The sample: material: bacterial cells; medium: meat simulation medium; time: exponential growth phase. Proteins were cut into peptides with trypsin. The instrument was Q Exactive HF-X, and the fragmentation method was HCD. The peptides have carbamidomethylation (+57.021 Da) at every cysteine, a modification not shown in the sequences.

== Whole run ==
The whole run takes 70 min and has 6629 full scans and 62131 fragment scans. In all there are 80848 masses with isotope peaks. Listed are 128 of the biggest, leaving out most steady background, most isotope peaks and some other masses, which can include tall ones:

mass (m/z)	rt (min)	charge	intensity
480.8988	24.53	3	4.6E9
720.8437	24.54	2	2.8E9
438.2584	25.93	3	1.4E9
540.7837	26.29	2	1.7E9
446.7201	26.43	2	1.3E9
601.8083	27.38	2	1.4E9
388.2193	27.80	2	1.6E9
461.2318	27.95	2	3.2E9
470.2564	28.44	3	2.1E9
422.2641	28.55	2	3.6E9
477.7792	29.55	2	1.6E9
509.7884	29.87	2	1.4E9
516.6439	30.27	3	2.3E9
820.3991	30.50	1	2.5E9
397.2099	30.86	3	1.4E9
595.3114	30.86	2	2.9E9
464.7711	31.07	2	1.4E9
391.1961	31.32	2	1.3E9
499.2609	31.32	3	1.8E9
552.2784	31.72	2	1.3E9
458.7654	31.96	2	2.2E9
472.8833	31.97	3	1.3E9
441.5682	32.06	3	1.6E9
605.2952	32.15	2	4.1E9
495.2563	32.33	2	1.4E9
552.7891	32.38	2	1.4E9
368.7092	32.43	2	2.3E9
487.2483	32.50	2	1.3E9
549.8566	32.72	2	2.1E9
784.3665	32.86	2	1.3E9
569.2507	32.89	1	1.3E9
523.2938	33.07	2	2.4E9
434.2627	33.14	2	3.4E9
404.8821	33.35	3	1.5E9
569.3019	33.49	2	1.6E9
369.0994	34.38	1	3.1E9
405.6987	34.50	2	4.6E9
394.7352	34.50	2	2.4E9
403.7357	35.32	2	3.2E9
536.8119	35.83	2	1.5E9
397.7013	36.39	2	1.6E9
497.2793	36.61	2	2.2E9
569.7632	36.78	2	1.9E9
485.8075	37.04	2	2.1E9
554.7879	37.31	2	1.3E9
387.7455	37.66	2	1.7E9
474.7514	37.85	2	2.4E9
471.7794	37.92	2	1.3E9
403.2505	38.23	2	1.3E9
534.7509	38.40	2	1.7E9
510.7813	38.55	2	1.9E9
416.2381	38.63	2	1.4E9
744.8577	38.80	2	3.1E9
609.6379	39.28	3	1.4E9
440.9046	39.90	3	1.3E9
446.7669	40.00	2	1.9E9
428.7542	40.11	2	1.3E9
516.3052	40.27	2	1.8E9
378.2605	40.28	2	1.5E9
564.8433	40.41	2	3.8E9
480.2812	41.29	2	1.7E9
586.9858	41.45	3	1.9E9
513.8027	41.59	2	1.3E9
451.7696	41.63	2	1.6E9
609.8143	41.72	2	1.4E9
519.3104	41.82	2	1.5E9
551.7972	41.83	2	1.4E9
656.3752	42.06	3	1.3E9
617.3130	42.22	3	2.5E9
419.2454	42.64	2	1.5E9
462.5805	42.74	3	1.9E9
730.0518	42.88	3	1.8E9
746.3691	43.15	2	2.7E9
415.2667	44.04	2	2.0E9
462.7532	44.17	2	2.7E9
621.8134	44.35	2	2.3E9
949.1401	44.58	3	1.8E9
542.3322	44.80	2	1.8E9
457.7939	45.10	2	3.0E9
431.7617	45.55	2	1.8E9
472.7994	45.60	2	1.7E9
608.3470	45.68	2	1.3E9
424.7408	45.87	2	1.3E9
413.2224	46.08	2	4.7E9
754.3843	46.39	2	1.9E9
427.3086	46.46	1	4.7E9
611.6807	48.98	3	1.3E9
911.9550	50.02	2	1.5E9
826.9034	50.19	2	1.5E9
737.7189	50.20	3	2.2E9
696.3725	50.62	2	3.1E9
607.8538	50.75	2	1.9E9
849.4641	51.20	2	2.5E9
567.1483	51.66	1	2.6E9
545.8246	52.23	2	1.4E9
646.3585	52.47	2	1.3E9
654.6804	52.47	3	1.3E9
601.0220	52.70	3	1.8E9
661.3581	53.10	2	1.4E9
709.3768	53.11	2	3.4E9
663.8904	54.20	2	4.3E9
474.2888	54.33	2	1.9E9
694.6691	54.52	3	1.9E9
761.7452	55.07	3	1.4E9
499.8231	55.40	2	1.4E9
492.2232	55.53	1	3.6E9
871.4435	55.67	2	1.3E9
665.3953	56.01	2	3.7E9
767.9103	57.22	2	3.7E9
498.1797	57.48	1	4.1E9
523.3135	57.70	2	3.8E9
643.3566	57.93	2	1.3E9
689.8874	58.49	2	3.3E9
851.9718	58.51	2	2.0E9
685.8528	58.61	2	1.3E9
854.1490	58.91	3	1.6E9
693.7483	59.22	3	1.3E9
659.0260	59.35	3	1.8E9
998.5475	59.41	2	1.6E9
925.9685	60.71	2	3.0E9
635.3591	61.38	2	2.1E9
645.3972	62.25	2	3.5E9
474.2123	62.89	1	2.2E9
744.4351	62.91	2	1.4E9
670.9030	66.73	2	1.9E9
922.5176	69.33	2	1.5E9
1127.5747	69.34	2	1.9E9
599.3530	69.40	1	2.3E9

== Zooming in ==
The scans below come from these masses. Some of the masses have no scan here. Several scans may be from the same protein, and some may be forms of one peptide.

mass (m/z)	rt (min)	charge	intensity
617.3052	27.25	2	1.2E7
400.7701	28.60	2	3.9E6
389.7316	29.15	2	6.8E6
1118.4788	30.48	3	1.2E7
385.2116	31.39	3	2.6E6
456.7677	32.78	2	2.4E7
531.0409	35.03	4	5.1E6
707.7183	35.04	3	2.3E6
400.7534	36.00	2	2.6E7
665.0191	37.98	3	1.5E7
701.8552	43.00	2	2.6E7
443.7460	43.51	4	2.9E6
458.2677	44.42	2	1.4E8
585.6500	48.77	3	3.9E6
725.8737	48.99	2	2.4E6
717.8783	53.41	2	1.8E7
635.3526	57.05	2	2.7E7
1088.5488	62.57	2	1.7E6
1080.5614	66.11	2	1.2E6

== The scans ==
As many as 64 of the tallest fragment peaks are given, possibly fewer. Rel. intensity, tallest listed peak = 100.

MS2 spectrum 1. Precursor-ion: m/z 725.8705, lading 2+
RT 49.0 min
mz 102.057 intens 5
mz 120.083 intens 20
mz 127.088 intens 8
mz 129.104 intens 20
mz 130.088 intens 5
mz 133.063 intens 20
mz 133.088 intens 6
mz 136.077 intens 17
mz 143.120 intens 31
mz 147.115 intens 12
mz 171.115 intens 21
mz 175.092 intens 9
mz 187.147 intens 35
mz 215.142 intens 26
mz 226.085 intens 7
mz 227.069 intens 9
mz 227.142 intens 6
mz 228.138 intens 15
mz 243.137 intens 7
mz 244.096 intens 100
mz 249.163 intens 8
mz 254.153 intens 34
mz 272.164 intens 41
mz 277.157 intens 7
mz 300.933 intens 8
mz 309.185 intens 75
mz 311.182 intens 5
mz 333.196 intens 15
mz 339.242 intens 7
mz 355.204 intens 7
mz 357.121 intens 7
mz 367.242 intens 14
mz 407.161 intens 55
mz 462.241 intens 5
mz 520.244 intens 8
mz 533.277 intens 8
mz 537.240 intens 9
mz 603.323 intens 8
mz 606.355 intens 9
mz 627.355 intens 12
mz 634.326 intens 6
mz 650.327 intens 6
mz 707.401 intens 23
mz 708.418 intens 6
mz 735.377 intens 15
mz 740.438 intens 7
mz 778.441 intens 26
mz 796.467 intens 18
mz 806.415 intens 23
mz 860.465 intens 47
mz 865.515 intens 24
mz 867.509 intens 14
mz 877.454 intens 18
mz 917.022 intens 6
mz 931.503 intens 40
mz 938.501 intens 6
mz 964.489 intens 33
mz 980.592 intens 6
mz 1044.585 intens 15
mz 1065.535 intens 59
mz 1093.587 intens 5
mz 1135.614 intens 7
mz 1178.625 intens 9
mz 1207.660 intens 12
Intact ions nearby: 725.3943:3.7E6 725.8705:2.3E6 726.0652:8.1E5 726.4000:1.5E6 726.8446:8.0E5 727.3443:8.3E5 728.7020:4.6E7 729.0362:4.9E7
Sequence: DQYIAPLIM(ox)ENK (strong)
From: Glutathione biosynthesis bifunctional protein GshAB (gshAB, A0AAW9KDN7)
Marked peaks:
| m/z | ion |
|---|---|
| 102.057 | Imm-E |
| 129.104 | y1-H2O |
| 130.088 | y1-NH3 |
| 136.077 | Imm-Y |
| 147.115 | y1 |
| 226.085 | b2-H2O |
| 227.069 | b2-NH3 |
| 244.096 | b2 |
| 407.161 | b3 |
| 520.244 | b4 |
| 537.240 | y4 |
| 650.327 | y5 |
| 796.467 | y7-CH4SO |
| 860.465 | y7 |
| 867.509 | y8-CH4SO |
| 931.503 | y8 |
| 980.592 | y9-CH4SO |
| 1044.585 | y9 |
| 1207.660 | y10 |
Probably mixed in: GITITSAATTAEWK (2+, m/z 725.39): b2 171.115, b3 272.164, y2 333.196, y3 462.241, y4 533.277, y5 634.326, y6 735.377, y7 806.415, y8 877.454, y9 964.489, y10 1065.535, y11 1178.625

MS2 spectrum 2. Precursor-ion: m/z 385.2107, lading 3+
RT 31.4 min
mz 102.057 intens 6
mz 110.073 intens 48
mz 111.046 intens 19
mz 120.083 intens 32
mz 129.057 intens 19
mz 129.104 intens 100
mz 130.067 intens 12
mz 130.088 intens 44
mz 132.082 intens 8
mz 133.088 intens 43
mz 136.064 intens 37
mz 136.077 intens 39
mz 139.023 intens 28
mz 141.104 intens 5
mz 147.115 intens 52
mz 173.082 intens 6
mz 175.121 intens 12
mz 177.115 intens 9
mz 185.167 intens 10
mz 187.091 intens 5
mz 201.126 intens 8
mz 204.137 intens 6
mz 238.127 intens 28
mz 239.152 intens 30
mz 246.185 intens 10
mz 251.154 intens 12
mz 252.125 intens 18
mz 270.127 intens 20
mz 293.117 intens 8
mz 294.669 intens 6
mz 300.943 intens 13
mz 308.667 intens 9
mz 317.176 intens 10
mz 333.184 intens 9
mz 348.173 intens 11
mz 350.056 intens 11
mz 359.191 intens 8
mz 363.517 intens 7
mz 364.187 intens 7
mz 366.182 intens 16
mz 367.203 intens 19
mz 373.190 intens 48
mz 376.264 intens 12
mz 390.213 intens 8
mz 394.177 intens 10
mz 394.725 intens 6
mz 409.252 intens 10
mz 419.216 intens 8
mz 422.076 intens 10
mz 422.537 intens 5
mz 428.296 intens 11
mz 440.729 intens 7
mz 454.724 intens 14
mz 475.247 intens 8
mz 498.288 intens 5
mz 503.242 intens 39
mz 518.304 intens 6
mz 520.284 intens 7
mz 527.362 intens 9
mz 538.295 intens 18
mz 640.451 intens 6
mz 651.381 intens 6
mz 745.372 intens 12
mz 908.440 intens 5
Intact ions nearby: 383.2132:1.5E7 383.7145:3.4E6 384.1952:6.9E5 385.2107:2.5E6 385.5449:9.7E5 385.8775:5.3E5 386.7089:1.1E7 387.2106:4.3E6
Sequence: HLDHIEYVK (very strong)
From: Glutathione biosynthesis bifunctional protein GshAB (gshAB, A0AAW9KDN7)
Marked peaks:
| m/z | ion |
|---|---|
| 102.057 | Imm-E |
| 110.073 | Imm-H |
| 129.104 | y1-H2O |
| 130.088 | y1-NH3 |
| 136.077 | Imm-Y |
| 147.115 | y1 |
| 246.185 | y2 |
| 251.154 | b2 |
| 252.125 | b4^2 |
| 293.117 | internal-EY |
| 308.667 | b5^2 |
| 348.173 | b3-H2O |
| 364.187 | b6-H2O^2 |
| 366.182 | b3 |
| 373.190 | b6^2 |
| 394.725 | y6^2 |
| 409.252 | y3 |
| 454.724 | b7^2 |
| 475.247 | a4 |
| 503.242 | b4 |
| 520.284 | y4-H2O |
| 538.295 | y4 |
| 651.381 | y5 |
| 745.372 | b6 |
| 908.440 | b7 |

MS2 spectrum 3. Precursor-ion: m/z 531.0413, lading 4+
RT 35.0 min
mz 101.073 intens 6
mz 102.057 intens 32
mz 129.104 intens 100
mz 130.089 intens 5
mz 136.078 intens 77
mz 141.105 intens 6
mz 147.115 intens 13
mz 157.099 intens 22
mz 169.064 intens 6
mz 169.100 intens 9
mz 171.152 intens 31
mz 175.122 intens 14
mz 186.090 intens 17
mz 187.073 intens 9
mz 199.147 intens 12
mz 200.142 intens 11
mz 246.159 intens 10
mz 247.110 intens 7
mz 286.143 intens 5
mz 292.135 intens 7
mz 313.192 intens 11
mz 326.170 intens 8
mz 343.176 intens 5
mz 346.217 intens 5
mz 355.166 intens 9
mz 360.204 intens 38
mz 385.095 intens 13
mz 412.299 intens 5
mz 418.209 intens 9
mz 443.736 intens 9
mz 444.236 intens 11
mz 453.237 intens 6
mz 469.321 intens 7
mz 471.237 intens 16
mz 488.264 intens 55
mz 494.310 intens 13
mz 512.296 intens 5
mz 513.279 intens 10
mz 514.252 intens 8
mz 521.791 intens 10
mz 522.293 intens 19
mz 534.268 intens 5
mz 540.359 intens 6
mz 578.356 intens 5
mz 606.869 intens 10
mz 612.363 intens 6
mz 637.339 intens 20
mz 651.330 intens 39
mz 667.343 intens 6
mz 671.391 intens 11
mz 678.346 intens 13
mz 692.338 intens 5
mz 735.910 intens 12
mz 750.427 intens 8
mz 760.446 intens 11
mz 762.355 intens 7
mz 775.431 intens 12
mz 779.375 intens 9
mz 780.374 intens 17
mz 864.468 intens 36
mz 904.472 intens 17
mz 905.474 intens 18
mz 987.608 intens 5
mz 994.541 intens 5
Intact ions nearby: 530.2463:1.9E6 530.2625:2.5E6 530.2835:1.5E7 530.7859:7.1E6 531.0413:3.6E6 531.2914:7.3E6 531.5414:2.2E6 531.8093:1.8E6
Sequence: KVLAGAGYKVPAGEEYQNAR (very strong)
From: Glutathione biosynthesis bifunctional protein GshAB (gshAB, A0AAW9KDN7)
Marked peaks:
| m/z | ion |
|---|---|
| 101.073 | Imm-Q |
| 102.057 | Imm-E |
| 136.078 | Imm-Y |
| 175.122 | y1 |
| 186.090 | internal-GAG |
| 246.159 | y2 |
| 292.135 | internal-AGY |
| 313.192 | internal-LAGA |
| 326.170 | y5^2 |
| 343.176 | y3-NH3 |
| 355.166 | internal-PAGE |
| 360.204 | y3 |
| 412.299 | b4 |
| 469.321 | b5 |
| 471.237 | y4-NH3 |
| 488.264 | y4 |
| 494.310 | b10^2 |
| 540.359 | b6 |
| 578.356 | b12^2 |
| 606.869 | b13^2 |
| 651.330 | y5 |
| 671.391 | b14^2 |
| 735.910 | b15^2 |
| 760.446 | b8 |
| 780.374 | y6 |
| 987.608 | b10 |

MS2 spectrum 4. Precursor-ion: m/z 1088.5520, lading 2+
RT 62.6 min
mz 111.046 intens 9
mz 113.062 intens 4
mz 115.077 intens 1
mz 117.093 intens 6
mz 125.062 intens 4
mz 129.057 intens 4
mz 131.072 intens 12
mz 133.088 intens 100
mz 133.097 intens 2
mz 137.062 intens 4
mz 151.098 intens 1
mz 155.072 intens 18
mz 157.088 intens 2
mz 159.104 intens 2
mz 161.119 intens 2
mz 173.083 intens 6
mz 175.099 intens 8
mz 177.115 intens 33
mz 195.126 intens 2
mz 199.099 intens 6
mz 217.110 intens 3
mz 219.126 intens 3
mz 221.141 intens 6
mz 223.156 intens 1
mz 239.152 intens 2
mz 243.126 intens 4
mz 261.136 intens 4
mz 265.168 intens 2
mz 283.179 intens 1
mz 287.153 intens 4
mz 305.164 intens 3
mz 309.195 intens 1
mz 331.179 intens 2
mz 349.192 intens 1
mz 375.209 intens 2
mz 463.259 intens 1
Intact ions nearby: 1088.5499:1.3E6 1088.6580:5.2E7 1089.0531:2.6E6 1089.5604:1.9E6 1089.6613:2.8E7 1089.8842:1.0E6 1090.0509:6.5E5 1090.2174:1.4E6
Sequence: GFTSMELSTQLLM(ox)FDAIQK (very weak) / GFTSM(ox)ELSTQLLMFDAIQK (very weak)
From: Glutathione biosynthesis bifunctional protein GshAB (gshAB, A0AAW9KDN7), if the peptide is right
Marked peaks, taking the likeliest candidate: no ion series assigned

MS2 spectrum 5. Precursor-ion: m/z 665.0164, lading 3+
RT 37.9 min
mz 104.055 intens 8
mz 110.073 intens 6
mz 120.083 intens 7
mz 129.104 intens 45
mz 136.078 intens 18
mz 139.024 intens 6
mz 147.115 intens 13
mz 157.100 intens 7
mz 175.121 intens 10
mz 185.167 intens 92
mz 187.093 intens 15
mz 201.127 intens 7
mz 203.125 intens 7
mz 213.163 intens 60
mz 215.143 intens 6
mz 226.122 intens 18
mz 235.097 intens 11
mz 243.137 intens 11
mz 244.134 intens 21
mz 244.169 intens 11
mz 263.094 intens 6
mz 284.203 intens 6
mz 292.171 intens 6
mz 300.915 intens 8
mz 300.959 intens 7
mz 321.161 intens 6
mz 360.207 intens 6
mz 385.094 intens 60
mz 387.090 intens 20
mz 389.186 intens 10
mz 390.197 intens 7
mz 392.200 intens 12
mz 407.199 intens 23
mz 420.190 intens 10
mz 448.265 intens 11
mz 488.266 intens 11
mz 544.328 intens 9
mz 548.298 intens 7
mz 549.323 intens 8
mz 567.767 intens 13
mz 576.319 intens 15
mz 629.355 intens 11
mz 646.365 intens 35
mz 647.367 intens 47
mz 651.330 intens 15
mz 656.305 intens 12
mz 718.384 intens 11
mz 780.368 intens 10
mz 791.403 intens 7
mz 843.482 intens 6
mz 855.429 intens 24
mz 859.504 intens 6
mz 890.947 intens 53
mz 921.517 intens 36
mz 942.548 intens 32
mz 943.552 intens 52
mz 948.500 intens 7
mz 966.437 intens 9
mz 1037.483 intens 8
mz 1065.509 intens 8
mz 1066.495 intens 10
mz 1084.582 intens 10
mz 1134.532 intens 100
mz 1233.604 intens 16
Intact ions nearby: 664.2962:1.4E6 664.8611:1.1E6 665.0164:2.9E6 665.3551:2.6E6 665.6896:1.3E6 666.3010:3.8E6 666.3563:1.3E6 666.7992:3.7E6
Relative to scan 3, the neutral mass is about 128.11 Da lighter. Recurring here: that scan's y1, y3, y4, y5 and y6.
Sequence: VLAGAGYKVPAGEEYQNAR (very strong)
From: Glutathione biosynthesis bifunctional protein GshAB (gshAB, A0AAW9KDN7)
Marked peaks:
| m/z | ion |
|---|---|
| 136.078 | Imm-Y |
| 175.121 | y1 |
| 185.167 | a2 |
| 213.163 | b2 |
| 226.122 | internal-PAG |
| 284.203 | b3 |
| 360.207 | y3 |
| 448.265 | internal-GYKV |
| 488.266 | y4 |
| 567.767 | y10^2 |
| 651.330 | y5 |
| 780.368 | y6 |
| 791.403 | y14^2 |
| 855.429 | y16^2 |
| 890.947 | y17^2 |
| 966.437 | y8 |
| 1037.483 | y9 |
| 1134.532 | y10 |
| 1233.604 | y11 |

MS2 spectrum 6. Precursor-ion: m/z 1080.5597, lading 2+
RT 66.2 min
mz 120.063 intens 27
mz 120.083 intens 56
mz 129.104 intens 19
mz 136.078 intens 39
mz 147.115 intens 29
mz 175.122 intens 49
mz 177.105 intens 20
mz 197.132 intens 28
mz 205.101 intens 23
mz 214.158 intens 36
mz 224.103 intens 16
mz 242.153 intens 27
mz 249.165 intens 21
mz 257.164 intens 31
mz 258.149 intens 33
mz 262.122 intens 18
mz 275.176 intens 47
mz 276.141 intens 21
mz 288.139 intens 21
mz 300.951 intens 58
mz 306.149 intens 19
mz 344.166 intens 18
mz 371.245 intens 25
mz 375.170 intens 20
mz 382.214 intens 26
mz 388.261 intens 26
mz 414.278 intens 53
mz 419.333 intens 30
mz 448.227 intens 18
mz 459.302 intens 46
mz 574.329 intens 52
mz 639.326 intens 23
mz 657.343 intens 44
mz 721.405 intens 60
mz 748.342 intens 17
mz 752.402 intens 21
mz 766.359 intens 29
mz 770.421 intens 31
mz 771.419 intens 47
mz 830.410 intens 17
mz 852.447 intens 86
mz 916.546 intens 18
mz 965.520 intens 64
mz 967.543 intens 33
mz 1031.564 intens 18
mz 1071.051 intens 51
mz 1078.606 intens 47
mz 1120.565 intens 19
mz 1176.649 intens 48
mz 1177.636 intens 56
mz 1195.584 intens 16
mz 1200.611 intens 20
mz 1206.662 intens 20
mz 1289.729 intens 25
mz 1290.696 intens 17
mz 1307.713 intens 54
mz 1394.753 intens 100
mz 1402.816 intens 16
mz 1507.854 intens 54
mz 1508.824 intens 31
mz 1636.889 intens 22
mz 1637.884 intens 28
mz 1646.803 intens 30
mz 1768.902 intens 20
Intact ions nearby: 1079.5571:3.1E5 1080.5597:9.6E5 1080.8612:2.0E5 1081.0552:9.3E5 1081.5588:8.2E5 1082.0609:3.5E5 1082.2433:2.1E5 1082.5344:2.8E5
Sequence: GFTSMELSTQLLMFDAIQK (very strong)
From: Glutathione biosynthesis bifunctional protein GshAB (gshAB, A0AAW9KDN7)
Marked peaks:
| m/z | ion |
|---|---|
| 120.083 | Imm-F |
| 129.104 | y1-H2O |
| 147.115 | y1 |
| 177.105 | a2 |
| 205.101 | b2 |
| 257.164 | y2-H2O |
| 258.149 | y2-NH3 |
| 275.176 | y2 |
| 288.139 | b3-H2O |
| 306.149 | b3 |
| 375.170 | b4-H2O |
| 388.261 | y3 |
| 459.302 | y4 |
| 574.329 | y5 |
| 721.405 | y6 |
| 748.342 | b7-H2O |
| 766.359 | b7 |
| 852.447 | y7 |
| 965.520 | y8 |
| 1078.606 | y9 |
| 1195.584 | b11 |
| 1206.662 | y10 |
| 1289.729 | y11-H2O |
| 1290.696 | y11-NH3 |
| 1307.713 | y11 |
| 1394.753 | y12 |
| 1507.854 | y13 |
| 1636.889 | y14 |
| 1637.884 | y14 M+1 |

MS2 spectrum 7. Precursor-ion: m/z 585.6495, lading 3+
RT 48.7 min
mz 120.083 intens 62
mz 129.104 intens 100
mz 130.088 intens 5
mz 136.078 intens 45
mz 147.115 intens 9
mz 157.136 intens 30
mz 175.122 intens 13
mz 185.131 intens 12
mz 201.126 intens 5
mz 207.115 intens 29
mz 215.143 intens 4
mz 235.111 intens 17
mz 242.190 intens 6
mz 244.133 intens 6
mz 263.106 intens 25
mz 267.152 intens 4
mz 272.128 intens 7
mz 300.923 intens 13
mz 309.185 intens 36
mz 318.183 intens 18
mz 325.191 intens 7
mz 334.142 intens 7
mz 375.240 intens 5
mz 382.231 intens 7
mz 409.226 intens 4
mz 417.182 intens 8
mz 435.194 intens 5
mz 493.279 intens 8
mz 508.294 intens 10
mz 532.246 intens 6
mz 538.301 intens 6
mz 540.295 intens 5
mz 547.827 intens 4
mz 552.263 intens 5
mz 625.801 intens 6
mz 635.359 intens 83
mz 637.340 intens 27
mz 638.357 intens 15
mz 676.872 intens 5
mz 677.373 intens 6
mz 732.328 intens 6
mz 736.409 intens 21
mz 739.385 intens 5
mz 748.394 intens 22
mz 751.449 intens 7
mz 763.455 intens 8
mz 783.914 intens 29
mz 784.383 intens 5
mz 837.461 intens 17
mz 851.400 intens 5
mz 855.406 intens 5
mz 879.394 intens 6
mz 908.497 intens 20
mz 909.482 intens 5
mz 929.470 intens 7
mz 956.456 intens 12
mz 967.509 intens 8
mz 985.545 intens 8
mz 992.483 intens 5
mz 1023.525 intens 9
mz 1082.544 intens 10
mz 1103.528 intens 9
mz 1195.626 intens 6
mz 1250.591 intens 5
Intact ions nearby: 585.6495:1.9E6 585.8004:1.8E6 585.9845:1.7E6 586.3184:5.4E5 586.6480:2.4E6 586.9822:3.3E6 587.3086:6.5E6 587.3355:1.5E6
Sequence: (pyro)-QYKEEAFLKPYSLR (very strong)
From: Glutathione biosynthesis bifunctional protein GshAB (gshAB, A0AAW9KDN7)
Marked peaks:
| m/z | ion |
|---|---|
| 120.083 | Imm-F |
| 136.078 | Imm-Y |
| 175.122 | y1 |
| 318.183 | y5^2 |
| 375.240 | y3 |
| 382.231 | y6^2 |
| 532.246 | b4 |
| 538.301 | y4 |
| 547.827 | y9^2 |
| 635.359 | y5 |
| 676.872 | y11^2 |
| 677.373 | y11^2 M+1 |
| 732.328 | b6 |
| 763.455 | y6 |
| 851.400 | a7 |
| 879.394 | b7 |
| 992.483 | b8 |
Probably mixed in: FDATVEVAYR (2+, m/z 585.80): b2 263.106, b3 334.142, y3 409.226, b4 435.194, y4 508.294, y5 637.340, y6 736.409, y7 837.461, y8 908.497, y9 1023.525

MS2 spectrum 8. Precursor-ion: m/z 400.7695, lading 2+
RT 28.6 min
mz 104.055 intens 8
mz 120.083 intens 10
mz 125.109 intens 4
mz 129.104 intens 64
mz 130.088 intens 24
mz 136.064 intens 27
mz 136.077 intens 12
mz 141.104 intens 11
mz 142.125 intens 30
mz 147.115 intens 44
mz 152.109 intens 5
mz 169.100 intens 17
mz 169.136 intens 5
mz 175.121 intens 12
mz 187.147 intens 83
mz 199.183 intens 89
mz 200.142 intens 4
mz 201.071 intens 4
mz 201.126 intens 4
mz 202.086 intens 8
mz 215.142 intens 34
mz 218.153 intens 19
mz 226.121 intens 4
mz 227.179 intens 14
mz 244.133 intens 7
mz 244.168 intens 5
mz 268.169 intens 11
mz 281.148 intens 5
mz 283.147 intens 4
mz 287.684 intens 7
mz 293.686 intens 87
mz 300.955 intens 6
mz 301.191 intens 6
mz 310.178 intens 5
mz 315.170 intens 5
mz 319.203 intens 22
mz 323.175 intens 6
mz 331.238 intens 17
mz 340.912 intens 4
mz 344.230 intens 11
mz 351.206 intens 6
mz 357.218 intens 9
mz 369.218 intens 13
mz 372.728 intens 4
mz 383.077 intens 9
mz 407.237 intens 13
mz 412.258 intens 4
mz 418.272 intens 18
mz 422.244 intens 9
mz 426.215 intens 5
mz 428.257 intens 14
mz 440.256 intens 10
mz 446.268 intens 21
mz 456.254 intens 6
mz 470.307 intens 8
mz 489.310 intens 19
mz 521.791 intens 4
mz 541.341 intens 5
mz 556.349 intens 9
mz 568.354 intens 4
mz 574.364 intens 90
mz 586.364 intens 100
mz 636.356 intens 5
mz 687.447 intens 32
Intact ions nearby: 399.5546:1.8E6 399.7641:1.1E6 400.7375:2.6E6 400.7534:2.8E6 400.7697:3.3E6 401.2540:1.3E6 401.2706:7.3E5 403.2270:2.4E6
Sequence: LIKDIAK (very strong)
From: Glutathione biosynthesis bifunctional protein GshAB (gshAB, A0AAW9KDN7)
Marked peaks:
| m/z | ion |
|---|---|
| 129.104 | y1-H2O |
| 130.088 | y1-NH3 |
| 147.115 | y1 |
| 199.183 | a2 |
| 200.142 | y2-H2O |
| 201.126 | y2-NH3 |
| 218.153 | y2 |
| 227.179 | b2 |
| 287.684 | y5^2 |
| 319.203 | b6-NH3^2 |
| 331.238 | y3 |
| 344.230 | y6^2 |
| 357.218 | internal-IKD |
| 428.257 | y4-H2O |
| 446.268 | y4 |
| 470.307 | b4 |
| 556.349 | y5-H2O |
| 574.364 | y5 |
| 687.447 | y6 |

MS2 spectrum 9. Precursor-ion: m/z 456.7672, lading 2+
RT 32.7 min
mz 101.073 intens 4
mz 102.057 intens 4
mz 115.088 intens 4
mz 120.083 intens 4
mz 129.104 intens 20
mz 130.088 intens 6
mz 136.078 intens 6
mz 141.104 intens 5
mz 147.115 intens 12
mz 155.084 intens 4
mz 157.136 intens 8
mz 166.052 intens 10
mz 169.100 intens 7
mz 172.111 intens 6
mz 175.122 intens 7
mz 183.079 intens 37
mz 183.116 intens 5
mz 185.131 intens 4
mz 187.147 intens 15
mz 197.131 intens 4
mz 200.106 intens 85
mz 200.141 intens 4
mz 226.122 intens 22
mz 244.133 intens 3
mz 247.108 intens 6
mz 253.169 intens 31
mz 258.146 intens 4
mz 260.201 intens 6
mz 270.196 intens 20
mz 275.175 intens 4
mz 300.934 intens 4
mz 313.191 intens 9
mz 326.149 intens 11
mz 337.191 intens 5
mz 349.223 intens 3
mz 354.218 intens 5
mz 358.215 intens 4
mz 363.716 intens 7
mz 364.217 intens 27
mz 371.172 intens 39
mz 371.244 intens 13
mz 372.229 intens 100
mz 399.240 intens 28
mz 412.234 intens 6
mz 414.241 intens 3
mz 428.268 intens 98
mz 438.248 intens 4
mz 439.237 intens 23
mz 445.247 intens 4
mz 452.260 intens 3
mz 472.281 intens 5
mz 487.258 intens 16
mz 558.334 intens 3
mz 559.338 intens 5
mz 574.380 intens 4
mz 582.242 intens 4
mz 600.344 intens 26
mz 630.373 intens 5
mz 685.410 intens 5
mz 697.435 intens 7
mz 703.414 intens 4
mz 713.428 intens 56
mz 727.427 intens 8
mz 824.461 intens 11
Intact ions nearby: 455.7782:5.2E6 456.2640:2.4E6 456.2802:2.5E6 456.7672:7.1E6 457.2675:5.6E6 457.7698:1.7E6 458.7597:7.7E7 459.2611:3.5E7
Sequence: AQILDPQK (very strong)
From: Glutathione biosynthesis bifunctional protein GshAB (gshAB, A0AAW9KDN7)
Marked peaks:
| m/z | ion |
|---|---|
| 101.073 | Imm-Q |
| 129.104 | y1-H2O |
| 130.088 | y1-NH3 |
| 147.115 | y1 |
| 172.111 | a2 |
| 183.079 | b2-NH3 |
| 200.106 | b2 |
| 226.122 | internal-PQ |
| 244.133 | y4^2 |
| 258.146 | y2-NH3 |
| 275.175 | y2 |
| 313.191 | b3 |
| 354.218 | y3-H2O |
| 372.229 | y3 |
| 487.258 | y4 |
| 600.344 | y5 |
| 713.428 | y6 |
| 824.461 | y7-NH3 |

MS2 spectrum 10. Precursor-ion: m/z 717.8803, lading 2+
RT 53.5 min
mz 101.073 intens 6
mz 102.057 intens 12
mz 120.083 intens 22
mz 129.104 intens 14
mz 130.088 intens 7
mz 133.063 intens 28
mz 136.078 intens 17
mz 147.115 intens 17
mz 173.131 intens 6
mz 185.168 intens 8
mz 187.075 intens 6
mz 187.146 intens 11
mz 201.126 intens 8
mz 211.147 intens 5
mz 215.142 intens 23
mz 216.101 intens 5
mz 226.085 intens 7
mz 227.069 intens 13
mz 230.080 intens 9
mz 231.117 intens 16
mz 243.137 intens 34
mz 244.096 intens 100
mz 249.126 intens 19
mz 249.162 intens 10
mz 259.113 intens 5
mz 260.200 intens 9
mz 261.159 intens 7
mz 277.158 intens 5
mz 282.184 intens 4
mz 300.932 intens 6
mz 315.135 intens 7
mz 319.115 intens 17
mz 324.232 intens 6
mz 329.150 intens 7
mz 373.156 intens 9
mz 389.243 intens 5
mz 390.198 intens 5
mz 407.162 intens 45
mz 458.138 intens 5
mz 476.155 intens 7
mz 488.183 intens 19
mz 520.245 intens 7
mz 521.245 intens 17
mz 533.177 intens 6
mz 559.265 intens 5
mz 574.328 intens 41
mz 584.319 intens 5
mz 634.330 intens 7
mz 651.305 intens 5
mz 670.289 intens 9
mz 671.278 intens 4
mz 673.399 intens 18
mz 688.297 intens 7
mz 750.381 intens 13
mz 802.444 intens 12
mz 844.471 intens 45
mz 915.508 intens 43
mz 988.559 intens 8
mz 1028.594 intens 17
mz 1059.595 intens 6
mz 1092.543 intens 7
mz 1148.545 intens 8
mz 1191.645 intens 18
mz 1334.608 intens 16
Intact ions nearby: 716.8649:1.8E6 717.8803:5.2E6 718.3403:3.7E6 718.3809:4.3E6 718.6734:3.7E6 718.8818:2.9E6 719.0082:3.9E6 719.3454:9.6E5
Compared with scan 1, this peptide measures about 15.98 Da lighter. Recurring here: scan 1's b2, b3, b4 and y1. Shifted by that mass: scan 1's y7 to 844.471, y8 to 915.508, y9 to 1028.594.
Sequence: DQYIAPLIMENK (very strong)
From: Glutathione biosynthesis bifunctional protein GshAB (gshAB, A0AAW9KDN7)
Marked peaks:
| m/z | ion |
|---|---|
| 101.073 | Imm-Q |
| 102.057 | Imm-E |
| 129.104 | y1-H2O |
| 130.088 | y1-NH3 |
| 136.078 | Imm-Y |
| 147.115 | y1 |
| 211.147 | internal-PL |
| 216.101 | a2 |
| 226.085 | b2-H2O |
| 227.069 | b2-NH3 |
| 244.096 | b2 |
| 249.162 | internal-YI-CO |
| 261.159 | y2 |
| 277.158 | internal-YI |
| 282.184 | internal-IAP |
| 324.232 | internal-PLI |
| 407.162 | b3 |
| 520.245 | b4 |
| 521.245 | y4 |
| 584.319 | internal-PLIME |
| 634.330 | y5 |
| 844.471 | y7 |
| 915.508 | y8 |
| 1028.594 | y9 |

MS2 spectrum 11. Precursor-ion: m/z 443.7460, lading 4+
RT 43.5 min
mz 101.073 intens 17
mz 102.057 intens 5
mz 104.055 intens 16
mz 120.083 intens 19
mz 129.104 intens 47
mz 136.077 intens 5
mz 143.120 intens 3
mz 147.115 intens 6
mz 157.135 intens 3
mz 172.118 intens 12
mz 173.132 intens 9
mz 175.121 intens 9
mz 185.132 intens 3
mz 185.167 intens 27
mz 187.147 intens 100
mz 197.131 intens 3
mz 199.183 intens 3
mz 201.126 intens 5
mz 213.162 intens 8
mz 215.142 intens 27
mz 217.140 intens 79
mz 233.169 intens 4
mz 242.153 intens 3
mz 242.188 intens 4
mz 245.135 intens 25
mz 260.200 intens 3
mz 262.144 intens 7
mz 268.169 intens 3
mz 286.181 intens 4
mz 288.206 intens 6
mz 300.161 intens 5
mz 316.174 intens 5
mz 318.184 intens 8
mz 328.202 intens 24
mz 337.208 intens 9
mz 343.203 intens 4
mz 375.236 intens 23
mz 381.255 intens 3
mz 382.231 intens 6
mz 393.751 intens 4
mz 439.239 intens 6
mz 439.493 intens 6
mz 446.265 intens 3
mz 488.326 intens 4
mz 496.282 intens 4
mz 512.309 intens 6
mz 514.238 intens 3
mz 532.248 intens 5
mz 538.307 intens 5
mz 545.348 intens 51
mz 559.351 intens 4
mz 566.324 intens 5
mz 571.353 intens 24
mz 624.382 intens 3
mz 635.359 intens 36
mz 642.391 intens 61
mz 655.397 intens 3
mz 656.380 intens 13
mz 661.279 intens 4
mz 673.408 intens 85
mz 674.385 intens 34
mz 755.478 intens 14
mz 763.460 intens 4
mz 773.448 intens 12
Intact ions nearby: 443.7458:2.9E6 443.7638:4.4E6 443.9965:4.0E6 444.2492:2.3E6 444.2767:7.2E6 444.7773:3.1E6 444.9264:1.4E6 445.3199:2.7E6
Relative to scan 7, this peptide measures about 17.03 Da heavier. The peaks in common include scan 7's y1, y3, y4, y5, y5^2, y6 and y6^2.
Sequence: QYKEEAFLKPYSLR (very strong)
From: Glutathione biosynthesis bifunctional protein GshAB (gshAB, A0AAW9KDN7)
Marked peaks:
| m/z | ion |
|---|---|
| 101.073 | a1 |
| 102.057 | Imm-E |
| 120.083 | Imm-F |
| 136.077 | Imm-Y |
| 175.121 | y1 |
| 288.206 | y2 |
| 318.184 | y5^2 |
| 375.236 | y3 |
| 382.231 | y6^2 |
| 439.239 | precursor-H2O^4 |
| 439.493 | precursor-NH3^4 |
| 512.309 | y8^2 |
| 532.248 | b4-NH3 |
| 538.307 | y4 |
| 635.359 | y5 |
| 763.460 | y6 |

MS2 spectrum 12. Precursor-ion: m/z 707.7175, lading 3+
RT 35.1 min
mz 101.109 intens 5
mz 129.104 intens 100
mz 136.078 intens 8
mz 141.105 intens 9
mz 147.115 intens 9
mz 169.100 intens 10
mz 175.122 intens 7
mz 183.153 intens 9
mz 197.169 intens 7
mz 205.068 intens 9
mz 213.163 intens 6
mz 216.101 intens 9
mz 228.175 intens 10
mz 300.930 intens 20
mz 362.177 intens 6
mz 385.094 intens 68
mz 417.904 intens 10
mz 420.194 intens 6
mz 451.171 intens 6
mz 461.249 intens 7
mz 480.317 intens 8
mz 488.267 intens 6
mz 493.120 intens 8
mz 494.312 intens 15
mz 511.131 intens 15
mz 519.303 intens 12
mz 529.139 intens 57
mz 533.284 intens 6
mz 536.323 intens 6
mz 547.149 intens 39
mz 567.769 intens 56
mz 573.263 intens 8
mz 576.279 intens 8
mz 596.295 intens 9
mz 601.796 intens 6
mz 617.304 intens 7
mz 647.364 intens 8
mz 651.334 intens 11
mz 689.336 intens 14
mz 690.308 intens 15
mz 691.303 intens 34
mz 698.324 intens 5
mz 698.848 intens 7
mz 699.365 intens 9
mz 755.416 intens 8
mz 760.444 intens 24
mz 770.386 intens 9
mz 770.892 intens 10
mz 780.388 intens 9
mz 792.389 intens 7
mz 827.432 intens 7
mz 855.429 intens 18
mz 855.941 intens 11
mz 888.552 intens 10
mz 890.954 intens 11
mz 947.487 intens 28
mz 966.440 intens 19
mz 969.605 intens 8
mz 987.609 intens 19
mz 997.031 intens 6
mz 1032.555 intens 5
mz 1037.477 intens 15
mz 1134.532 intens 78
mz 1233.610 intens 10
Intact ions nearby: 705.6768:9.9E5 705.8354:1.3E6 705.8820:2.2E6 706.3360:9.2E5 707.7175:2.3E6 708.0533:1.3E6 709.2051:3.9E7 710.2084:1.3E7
Same neutral mass as scan 3, in a different charge state and at about the same time. Recurring here: scan 3's b8, b10, b10^2, y1, y4 and y5.
Sequence: KVLAGAGYKVPAGEEYQNAR (strong)
From: Glutathione biosynthesis bifunctional protein GshAB (gshAB, A0AAW9KDN7)
Marked peaks:
| m/z | ion |
|---|---|
| 101.109 | a1 |
| 136.078 | Imm-Y |
| 175.122 | y1 |
| 228.175 | b2 |
| 488.267 | y4 |
| 494.312 | b10^2 |
| 567.769 | y10^2 |
| 617.304 | y11^2 |
| 651.334 | y5 |
| 760.444 | b8 |
| 855.429 | y16^2 |
| 888.552 | b9 |
| 890.954 | y17^2 |
| 947.487 | y18^2 |
| 966.440 | y8 |
| 969.605 | b10-H2O |
| 987.609 | b10 |
| 997.031 | y19^2 |
| 1037.477 | y9 |
| 1134.532 | y10 |
| 1233.610 | y11 |

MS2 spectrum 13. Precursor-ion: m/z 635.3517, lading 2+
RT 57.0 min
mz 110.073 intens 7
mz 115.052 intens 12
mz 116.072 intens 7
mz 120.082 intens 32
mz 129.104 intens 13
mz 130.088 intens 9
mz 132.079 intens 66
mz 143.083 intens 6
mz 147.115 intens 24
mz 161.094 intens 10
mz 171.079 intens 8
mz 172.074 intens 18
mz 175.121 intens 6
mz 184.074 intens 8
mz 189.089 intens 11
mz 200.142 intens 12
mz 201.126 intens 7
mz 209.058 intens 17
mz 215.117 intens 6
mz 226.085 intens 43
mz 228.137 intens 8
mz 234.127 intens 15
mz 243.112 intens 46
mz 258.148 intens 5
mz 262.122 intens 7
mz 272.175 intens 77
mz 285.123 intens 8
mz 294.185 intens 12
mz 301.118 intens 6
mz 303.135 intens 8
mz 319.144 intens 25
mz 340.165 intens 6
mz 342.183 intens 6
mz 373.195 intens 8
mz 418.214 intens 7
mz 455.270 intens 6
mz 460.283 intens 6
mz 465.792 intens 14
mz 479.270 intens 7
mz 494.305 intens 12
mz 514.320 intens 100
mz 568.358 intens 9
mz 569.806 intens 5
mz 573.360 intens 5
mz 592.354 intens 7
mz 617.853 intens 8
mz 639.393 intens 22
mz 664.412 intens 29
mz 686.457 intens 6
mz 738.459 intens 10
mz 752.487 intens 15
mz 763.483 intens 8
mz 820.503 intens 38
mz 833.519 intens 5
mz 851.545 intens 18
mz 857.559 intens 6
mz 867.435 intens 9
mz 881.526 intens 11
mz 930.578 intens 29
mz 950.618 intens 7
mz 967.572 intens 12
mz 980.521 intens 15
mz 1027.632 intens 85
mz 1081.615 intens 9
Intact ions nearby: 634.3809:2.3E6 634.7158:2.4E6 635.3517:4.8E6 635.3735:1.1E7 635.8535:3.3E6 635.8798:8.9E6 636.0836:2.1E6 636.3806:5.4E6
Sequence: STNFGVGISIFK (very strong)
From: Glutathione biosynthesis bifunctional protein GshAB (gshAB, A0AAW9KDN7)
Marked peaks:
| m/z | ion |
|---|---|
| 120.082 | Imm-F |
| 129.104 | y1-H2O |
| 130.088 | y1-NH3 |
| 147.115 | y1 |
| 161.094 | a2 |
| 171.079 | b2-H2O |
| 189.089 | b2 |
| 258.148 | internal-GIS |
| 285.123 | b3-H2O |
| 294.185 | y2 |
| 303.135 | b3 |
| 319.144 | internal-NFG |
| 418.214 | internal-NFGV |
| 494.305 | y4 |
| 664.412 | y6 |
| 763.483 | y7 |
| 820.503 | y8 |
| 967.572 | y9 |
| 1081.615 | y10 |
Probably mixed in: NQPPFLLAIEK (2+, m/z 635.37): b2 243.112, b3 340.165, y4 460.283, y6 686.457, y7 833.519, y8 930.578, y9 1027.632

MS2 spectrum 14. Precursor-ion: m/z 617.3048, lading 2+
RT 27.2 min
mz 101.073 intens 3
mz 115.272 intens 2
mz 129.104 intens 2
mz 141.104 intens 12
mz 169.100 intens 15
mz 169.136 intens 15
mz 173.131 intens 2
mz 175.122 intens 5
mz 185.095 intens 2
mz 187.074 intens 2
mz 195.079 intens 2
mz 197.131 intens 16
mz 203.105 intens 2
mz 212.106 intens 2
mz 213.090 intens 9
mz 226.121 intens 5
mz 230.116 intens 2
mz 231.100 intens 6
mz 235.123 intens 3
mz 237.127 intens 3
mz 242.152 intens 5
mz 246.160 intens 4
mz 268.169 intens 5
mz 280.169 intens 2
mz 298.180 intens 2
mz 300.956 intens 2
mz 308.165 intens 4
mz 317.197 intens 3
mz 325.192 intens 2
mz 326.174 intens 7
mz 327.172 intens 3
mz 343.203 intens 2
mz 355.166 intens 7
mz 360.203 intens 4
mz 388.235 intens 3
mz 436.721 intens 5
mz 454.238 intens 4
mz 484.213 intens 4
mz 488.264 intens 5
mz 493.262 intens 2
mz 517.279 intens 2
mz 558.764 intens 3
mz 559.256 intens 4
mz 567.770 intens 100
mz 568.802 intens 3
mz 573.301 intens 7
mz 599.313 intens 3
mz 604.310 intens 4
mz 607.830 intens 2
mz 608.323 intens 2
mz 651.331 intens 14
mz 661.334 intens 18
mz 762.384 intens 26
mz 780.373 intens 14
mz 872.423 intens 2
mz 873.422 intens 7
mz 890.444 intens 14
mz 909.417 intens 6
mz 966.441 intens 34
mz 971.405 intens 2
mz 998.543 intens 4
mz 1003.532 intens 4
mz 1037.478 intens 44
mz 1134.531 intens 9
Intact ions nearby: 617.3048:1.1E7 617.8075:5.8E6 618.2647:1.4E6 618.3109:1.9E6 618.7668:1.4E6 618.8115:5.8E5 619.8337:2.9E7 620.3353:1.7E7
Against scan 5, the neutral mass is about 759.43 Da lighter. Shared peaks include that scan's y3, y4, y5, y6, y8, y9, y10 and y10^2.
Sequence: VPAGEEYQNAR (very strong)
From: Glutathione biosynthesis bifunctional protein GshAB (gshAB, A0AAW9KDN7)
Marked peaks:
| m/z | ion |
|---|---|
| 101.073 | Imm-Q |
| 141.104 | internal-PA-CO |
| 169.100 | internal-PA |
| 169.136 | a2 |
| 175.122 | y1 |
| 187.074 | internal-GE |
| 197.131 | b2 |
| 226.121 | internal-PAG |
| 246.160 | y2 |
| 268.169 | b3 |
| 325.192 | b4 |
| 355.166 | internal-PAGE |
| 360.203 | y3 |
| 454.238 | b5 |
| 484.213 | internal-PAGEE |
| 488.264 | y4 |
| 558.764 | y10-H2O^2 |
| 559.256 | y10-NH3^2 |
| 567.770 | y10^2 |
| 651.331 | y5 |
| 780.373 | y6 |
| 909.417 | y7 |
| 966.441 | y8 |
| 1037.478 | y9 |
| 1134.531 | y10 |
Probably mixed in: ETIQTGSEAAAR (2+, m/z 617.31): b2 231.100, y3 317.197, y4 388.235, y5 517.279, y6 604.310, y7 661.334, y8 762.384, y9 890.444, y10 1003.532

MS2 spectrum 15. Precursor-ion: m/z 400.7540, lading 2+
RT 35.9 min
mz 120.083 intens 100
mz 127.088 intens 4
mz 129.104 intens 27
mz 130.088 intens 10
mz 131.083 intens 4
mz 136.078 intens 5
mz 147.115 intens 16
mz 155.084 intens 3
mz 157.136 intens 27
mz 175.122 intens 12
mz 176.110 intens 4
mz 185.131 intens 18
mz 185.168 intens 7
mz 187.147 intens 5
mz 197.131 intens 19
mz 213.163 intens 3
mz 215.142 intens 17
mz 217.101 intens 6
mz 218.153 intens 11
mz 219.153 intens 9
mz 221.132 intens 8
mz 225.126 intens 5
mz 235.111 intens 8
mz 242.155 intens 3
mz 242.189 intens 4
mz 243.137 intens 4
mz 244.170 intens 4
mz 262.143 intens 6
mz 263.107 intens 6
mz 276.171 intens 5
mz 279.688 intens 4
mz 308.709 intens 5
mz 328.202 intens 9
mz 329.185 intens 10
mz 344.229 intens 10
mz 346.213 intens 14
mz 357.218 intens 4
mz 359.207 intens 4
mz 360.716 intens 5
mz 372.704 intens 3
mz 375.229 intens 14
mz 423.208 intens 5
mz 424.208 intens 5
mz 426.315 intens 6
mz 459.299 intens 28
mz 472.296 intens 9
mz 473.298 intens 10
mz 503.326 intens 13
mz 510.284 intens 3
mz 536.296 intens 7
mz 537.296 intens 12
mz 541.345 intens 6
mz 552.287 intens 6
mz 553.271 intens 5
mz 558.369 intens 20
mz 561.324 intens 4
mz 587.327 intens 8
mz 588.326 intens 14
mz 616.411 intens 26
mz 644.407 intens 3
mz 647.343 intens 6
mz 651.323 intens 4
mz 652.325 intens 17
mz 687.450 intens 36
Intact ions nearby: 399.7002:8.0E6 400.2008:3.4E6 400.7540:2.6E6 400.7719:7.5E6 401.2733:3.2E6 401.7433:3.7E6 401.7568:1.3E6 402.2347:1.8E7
Sequence: ELVIQAK (strong)
From: Glutathione biosynthesis bifunctional protein GshAB (gshAB, A0AAW9KDN7)
Marked peaks:
| m/z | ion |
|---|---|
| 129.104 | y1-H2O |
| 130.088 | y1-NH3 |
| 147.115 | y1 |
| 215.142 | a2 |
| 218.153 | y2 |
| 225.126 | b2-H2O |
| 243.137 | b2 |
| 279.688 | y5^2 |
| 328.202 | y3-H2O |
| 329.185 | y3-NH3 |
| 346.213 | y3 |
| 459.299 | y4 |
| 541.345 | y5-NH3 |
| 558.369 | y5 |

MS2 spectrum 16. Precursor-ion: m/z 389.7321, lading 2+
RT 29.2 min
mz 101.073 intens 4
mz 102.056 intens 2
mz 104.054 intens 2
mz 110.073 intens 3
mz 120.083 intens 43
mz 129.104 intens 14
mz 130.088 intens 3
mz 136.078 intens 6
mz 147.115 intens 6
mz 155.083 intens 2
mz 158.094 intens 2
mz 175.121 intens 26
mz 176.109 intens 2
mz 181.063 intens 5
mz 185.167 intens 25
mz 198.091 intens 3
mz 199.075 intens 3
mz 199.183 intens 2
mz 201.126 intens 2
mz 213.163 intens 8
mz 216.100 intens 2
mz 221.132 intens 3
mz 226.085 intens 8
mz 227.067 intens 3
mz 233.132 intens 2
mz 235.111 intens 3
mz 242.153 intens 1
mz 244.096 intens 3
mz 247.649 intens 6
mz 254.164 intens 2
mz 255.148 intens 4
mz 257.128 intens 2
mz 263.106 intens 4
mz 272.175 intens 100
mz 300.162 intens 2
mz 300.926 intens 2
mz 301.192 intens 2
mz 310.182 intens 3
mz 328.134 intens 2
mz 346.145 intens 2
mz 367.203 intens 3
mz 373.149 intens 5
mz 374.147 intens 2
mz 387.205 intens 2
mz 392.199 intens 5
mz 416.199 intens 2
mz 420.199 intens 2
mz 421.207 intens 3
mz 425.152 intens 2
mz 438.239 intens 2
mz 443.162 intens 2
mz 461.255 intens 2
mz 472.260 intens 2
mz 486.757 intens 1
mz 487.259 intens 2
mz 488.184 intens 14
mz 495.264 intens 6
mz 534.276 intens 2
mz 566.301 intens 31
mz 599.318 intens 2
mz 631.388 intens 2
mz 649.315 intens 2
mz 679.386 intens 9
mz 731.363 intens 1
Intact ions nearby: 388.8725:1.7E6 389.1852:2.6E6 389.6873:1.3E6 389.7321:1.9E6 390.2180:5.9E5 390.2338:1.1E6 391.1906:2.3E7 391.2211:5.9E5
Sequence: VLAGAGYK (very strong)
From: Glutathione biosynthesis bifunctional protein GshAB (gshAB, A0AAW9KDN7)
Marked peaks:
| m/z | ion |
|---|---|
| 129.104 | y1-H2O |
| 130.088 | y1-NH3 |
| 136.078 | Imm-Y |
| 147.115 | y1 |
| 185.167 | a2 |
| 213.163 | b2 |
| 242.153 | internal-LAG |
| 257.128 | internal-AGAG |
| 310.182 | y2 |
| 367.203 | y3 |
| 438.239 | y4 |
| 495.264 | y5 |
| 566.301 | y6 |
| 679.386 | y7 |

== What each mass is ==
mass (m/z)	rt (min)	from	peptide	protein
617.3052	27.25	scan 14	VPAGEEYQNAR	gshAB
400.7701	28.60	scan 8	LIKDIAK	gshAB
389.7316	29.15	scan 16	VLAGAGYK	gshAB
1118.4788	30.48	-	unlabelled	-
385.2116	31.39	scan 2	HLDHIEYVK	gshAB
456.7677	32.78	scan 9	AQILDPQK	gshAB
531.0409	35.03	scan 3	KVLAGAGYKVPAGEEYQNAR	gshAB
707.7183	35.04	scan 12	KVLAGAGYKVPAGEEYQNAR	gshAB
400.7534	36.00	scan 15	ELVIQAK	gshAB
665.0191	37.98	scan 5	VLAGAGYKVPAGEEYQNAR	gshAB
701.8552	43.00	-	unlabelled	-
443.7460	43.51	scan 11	QYKEEAFLKPYSLR	gshAB
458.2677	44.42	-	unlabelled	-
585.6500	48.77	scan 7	(pyro)-QYKEEAFLKPYSLR	gshAB
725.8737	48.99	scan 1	DQYIAPLIM(ox)ENK	gshAB
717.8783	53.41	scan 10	DQYIAPLIMENK	gshAB
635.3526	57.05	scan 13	STNFGVGISIFK	gshAB
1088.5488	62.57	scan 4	GFTSMELSTQLLM(ox)FDAIQK (only a guess)	gshAB, if the peptide is right
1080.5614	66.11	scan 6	GFTSMELSTQLLMFDAIQK	gshAB

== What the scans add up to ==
- Scans 1, 2, 3, 5, 6, 7, 8, 9, 10, 11, 12, 13, 14, 15 and 16: 12 peptides of Glutathione biosynthesis bifunctional protein GshAB (gshAB, A0AAW9KDN7). These scans cover residues 373-387, 393-399, 413-445, 463-471, 479-490, 495-514 and 534-545 of its 758 residues. Scan 4 may belong here too.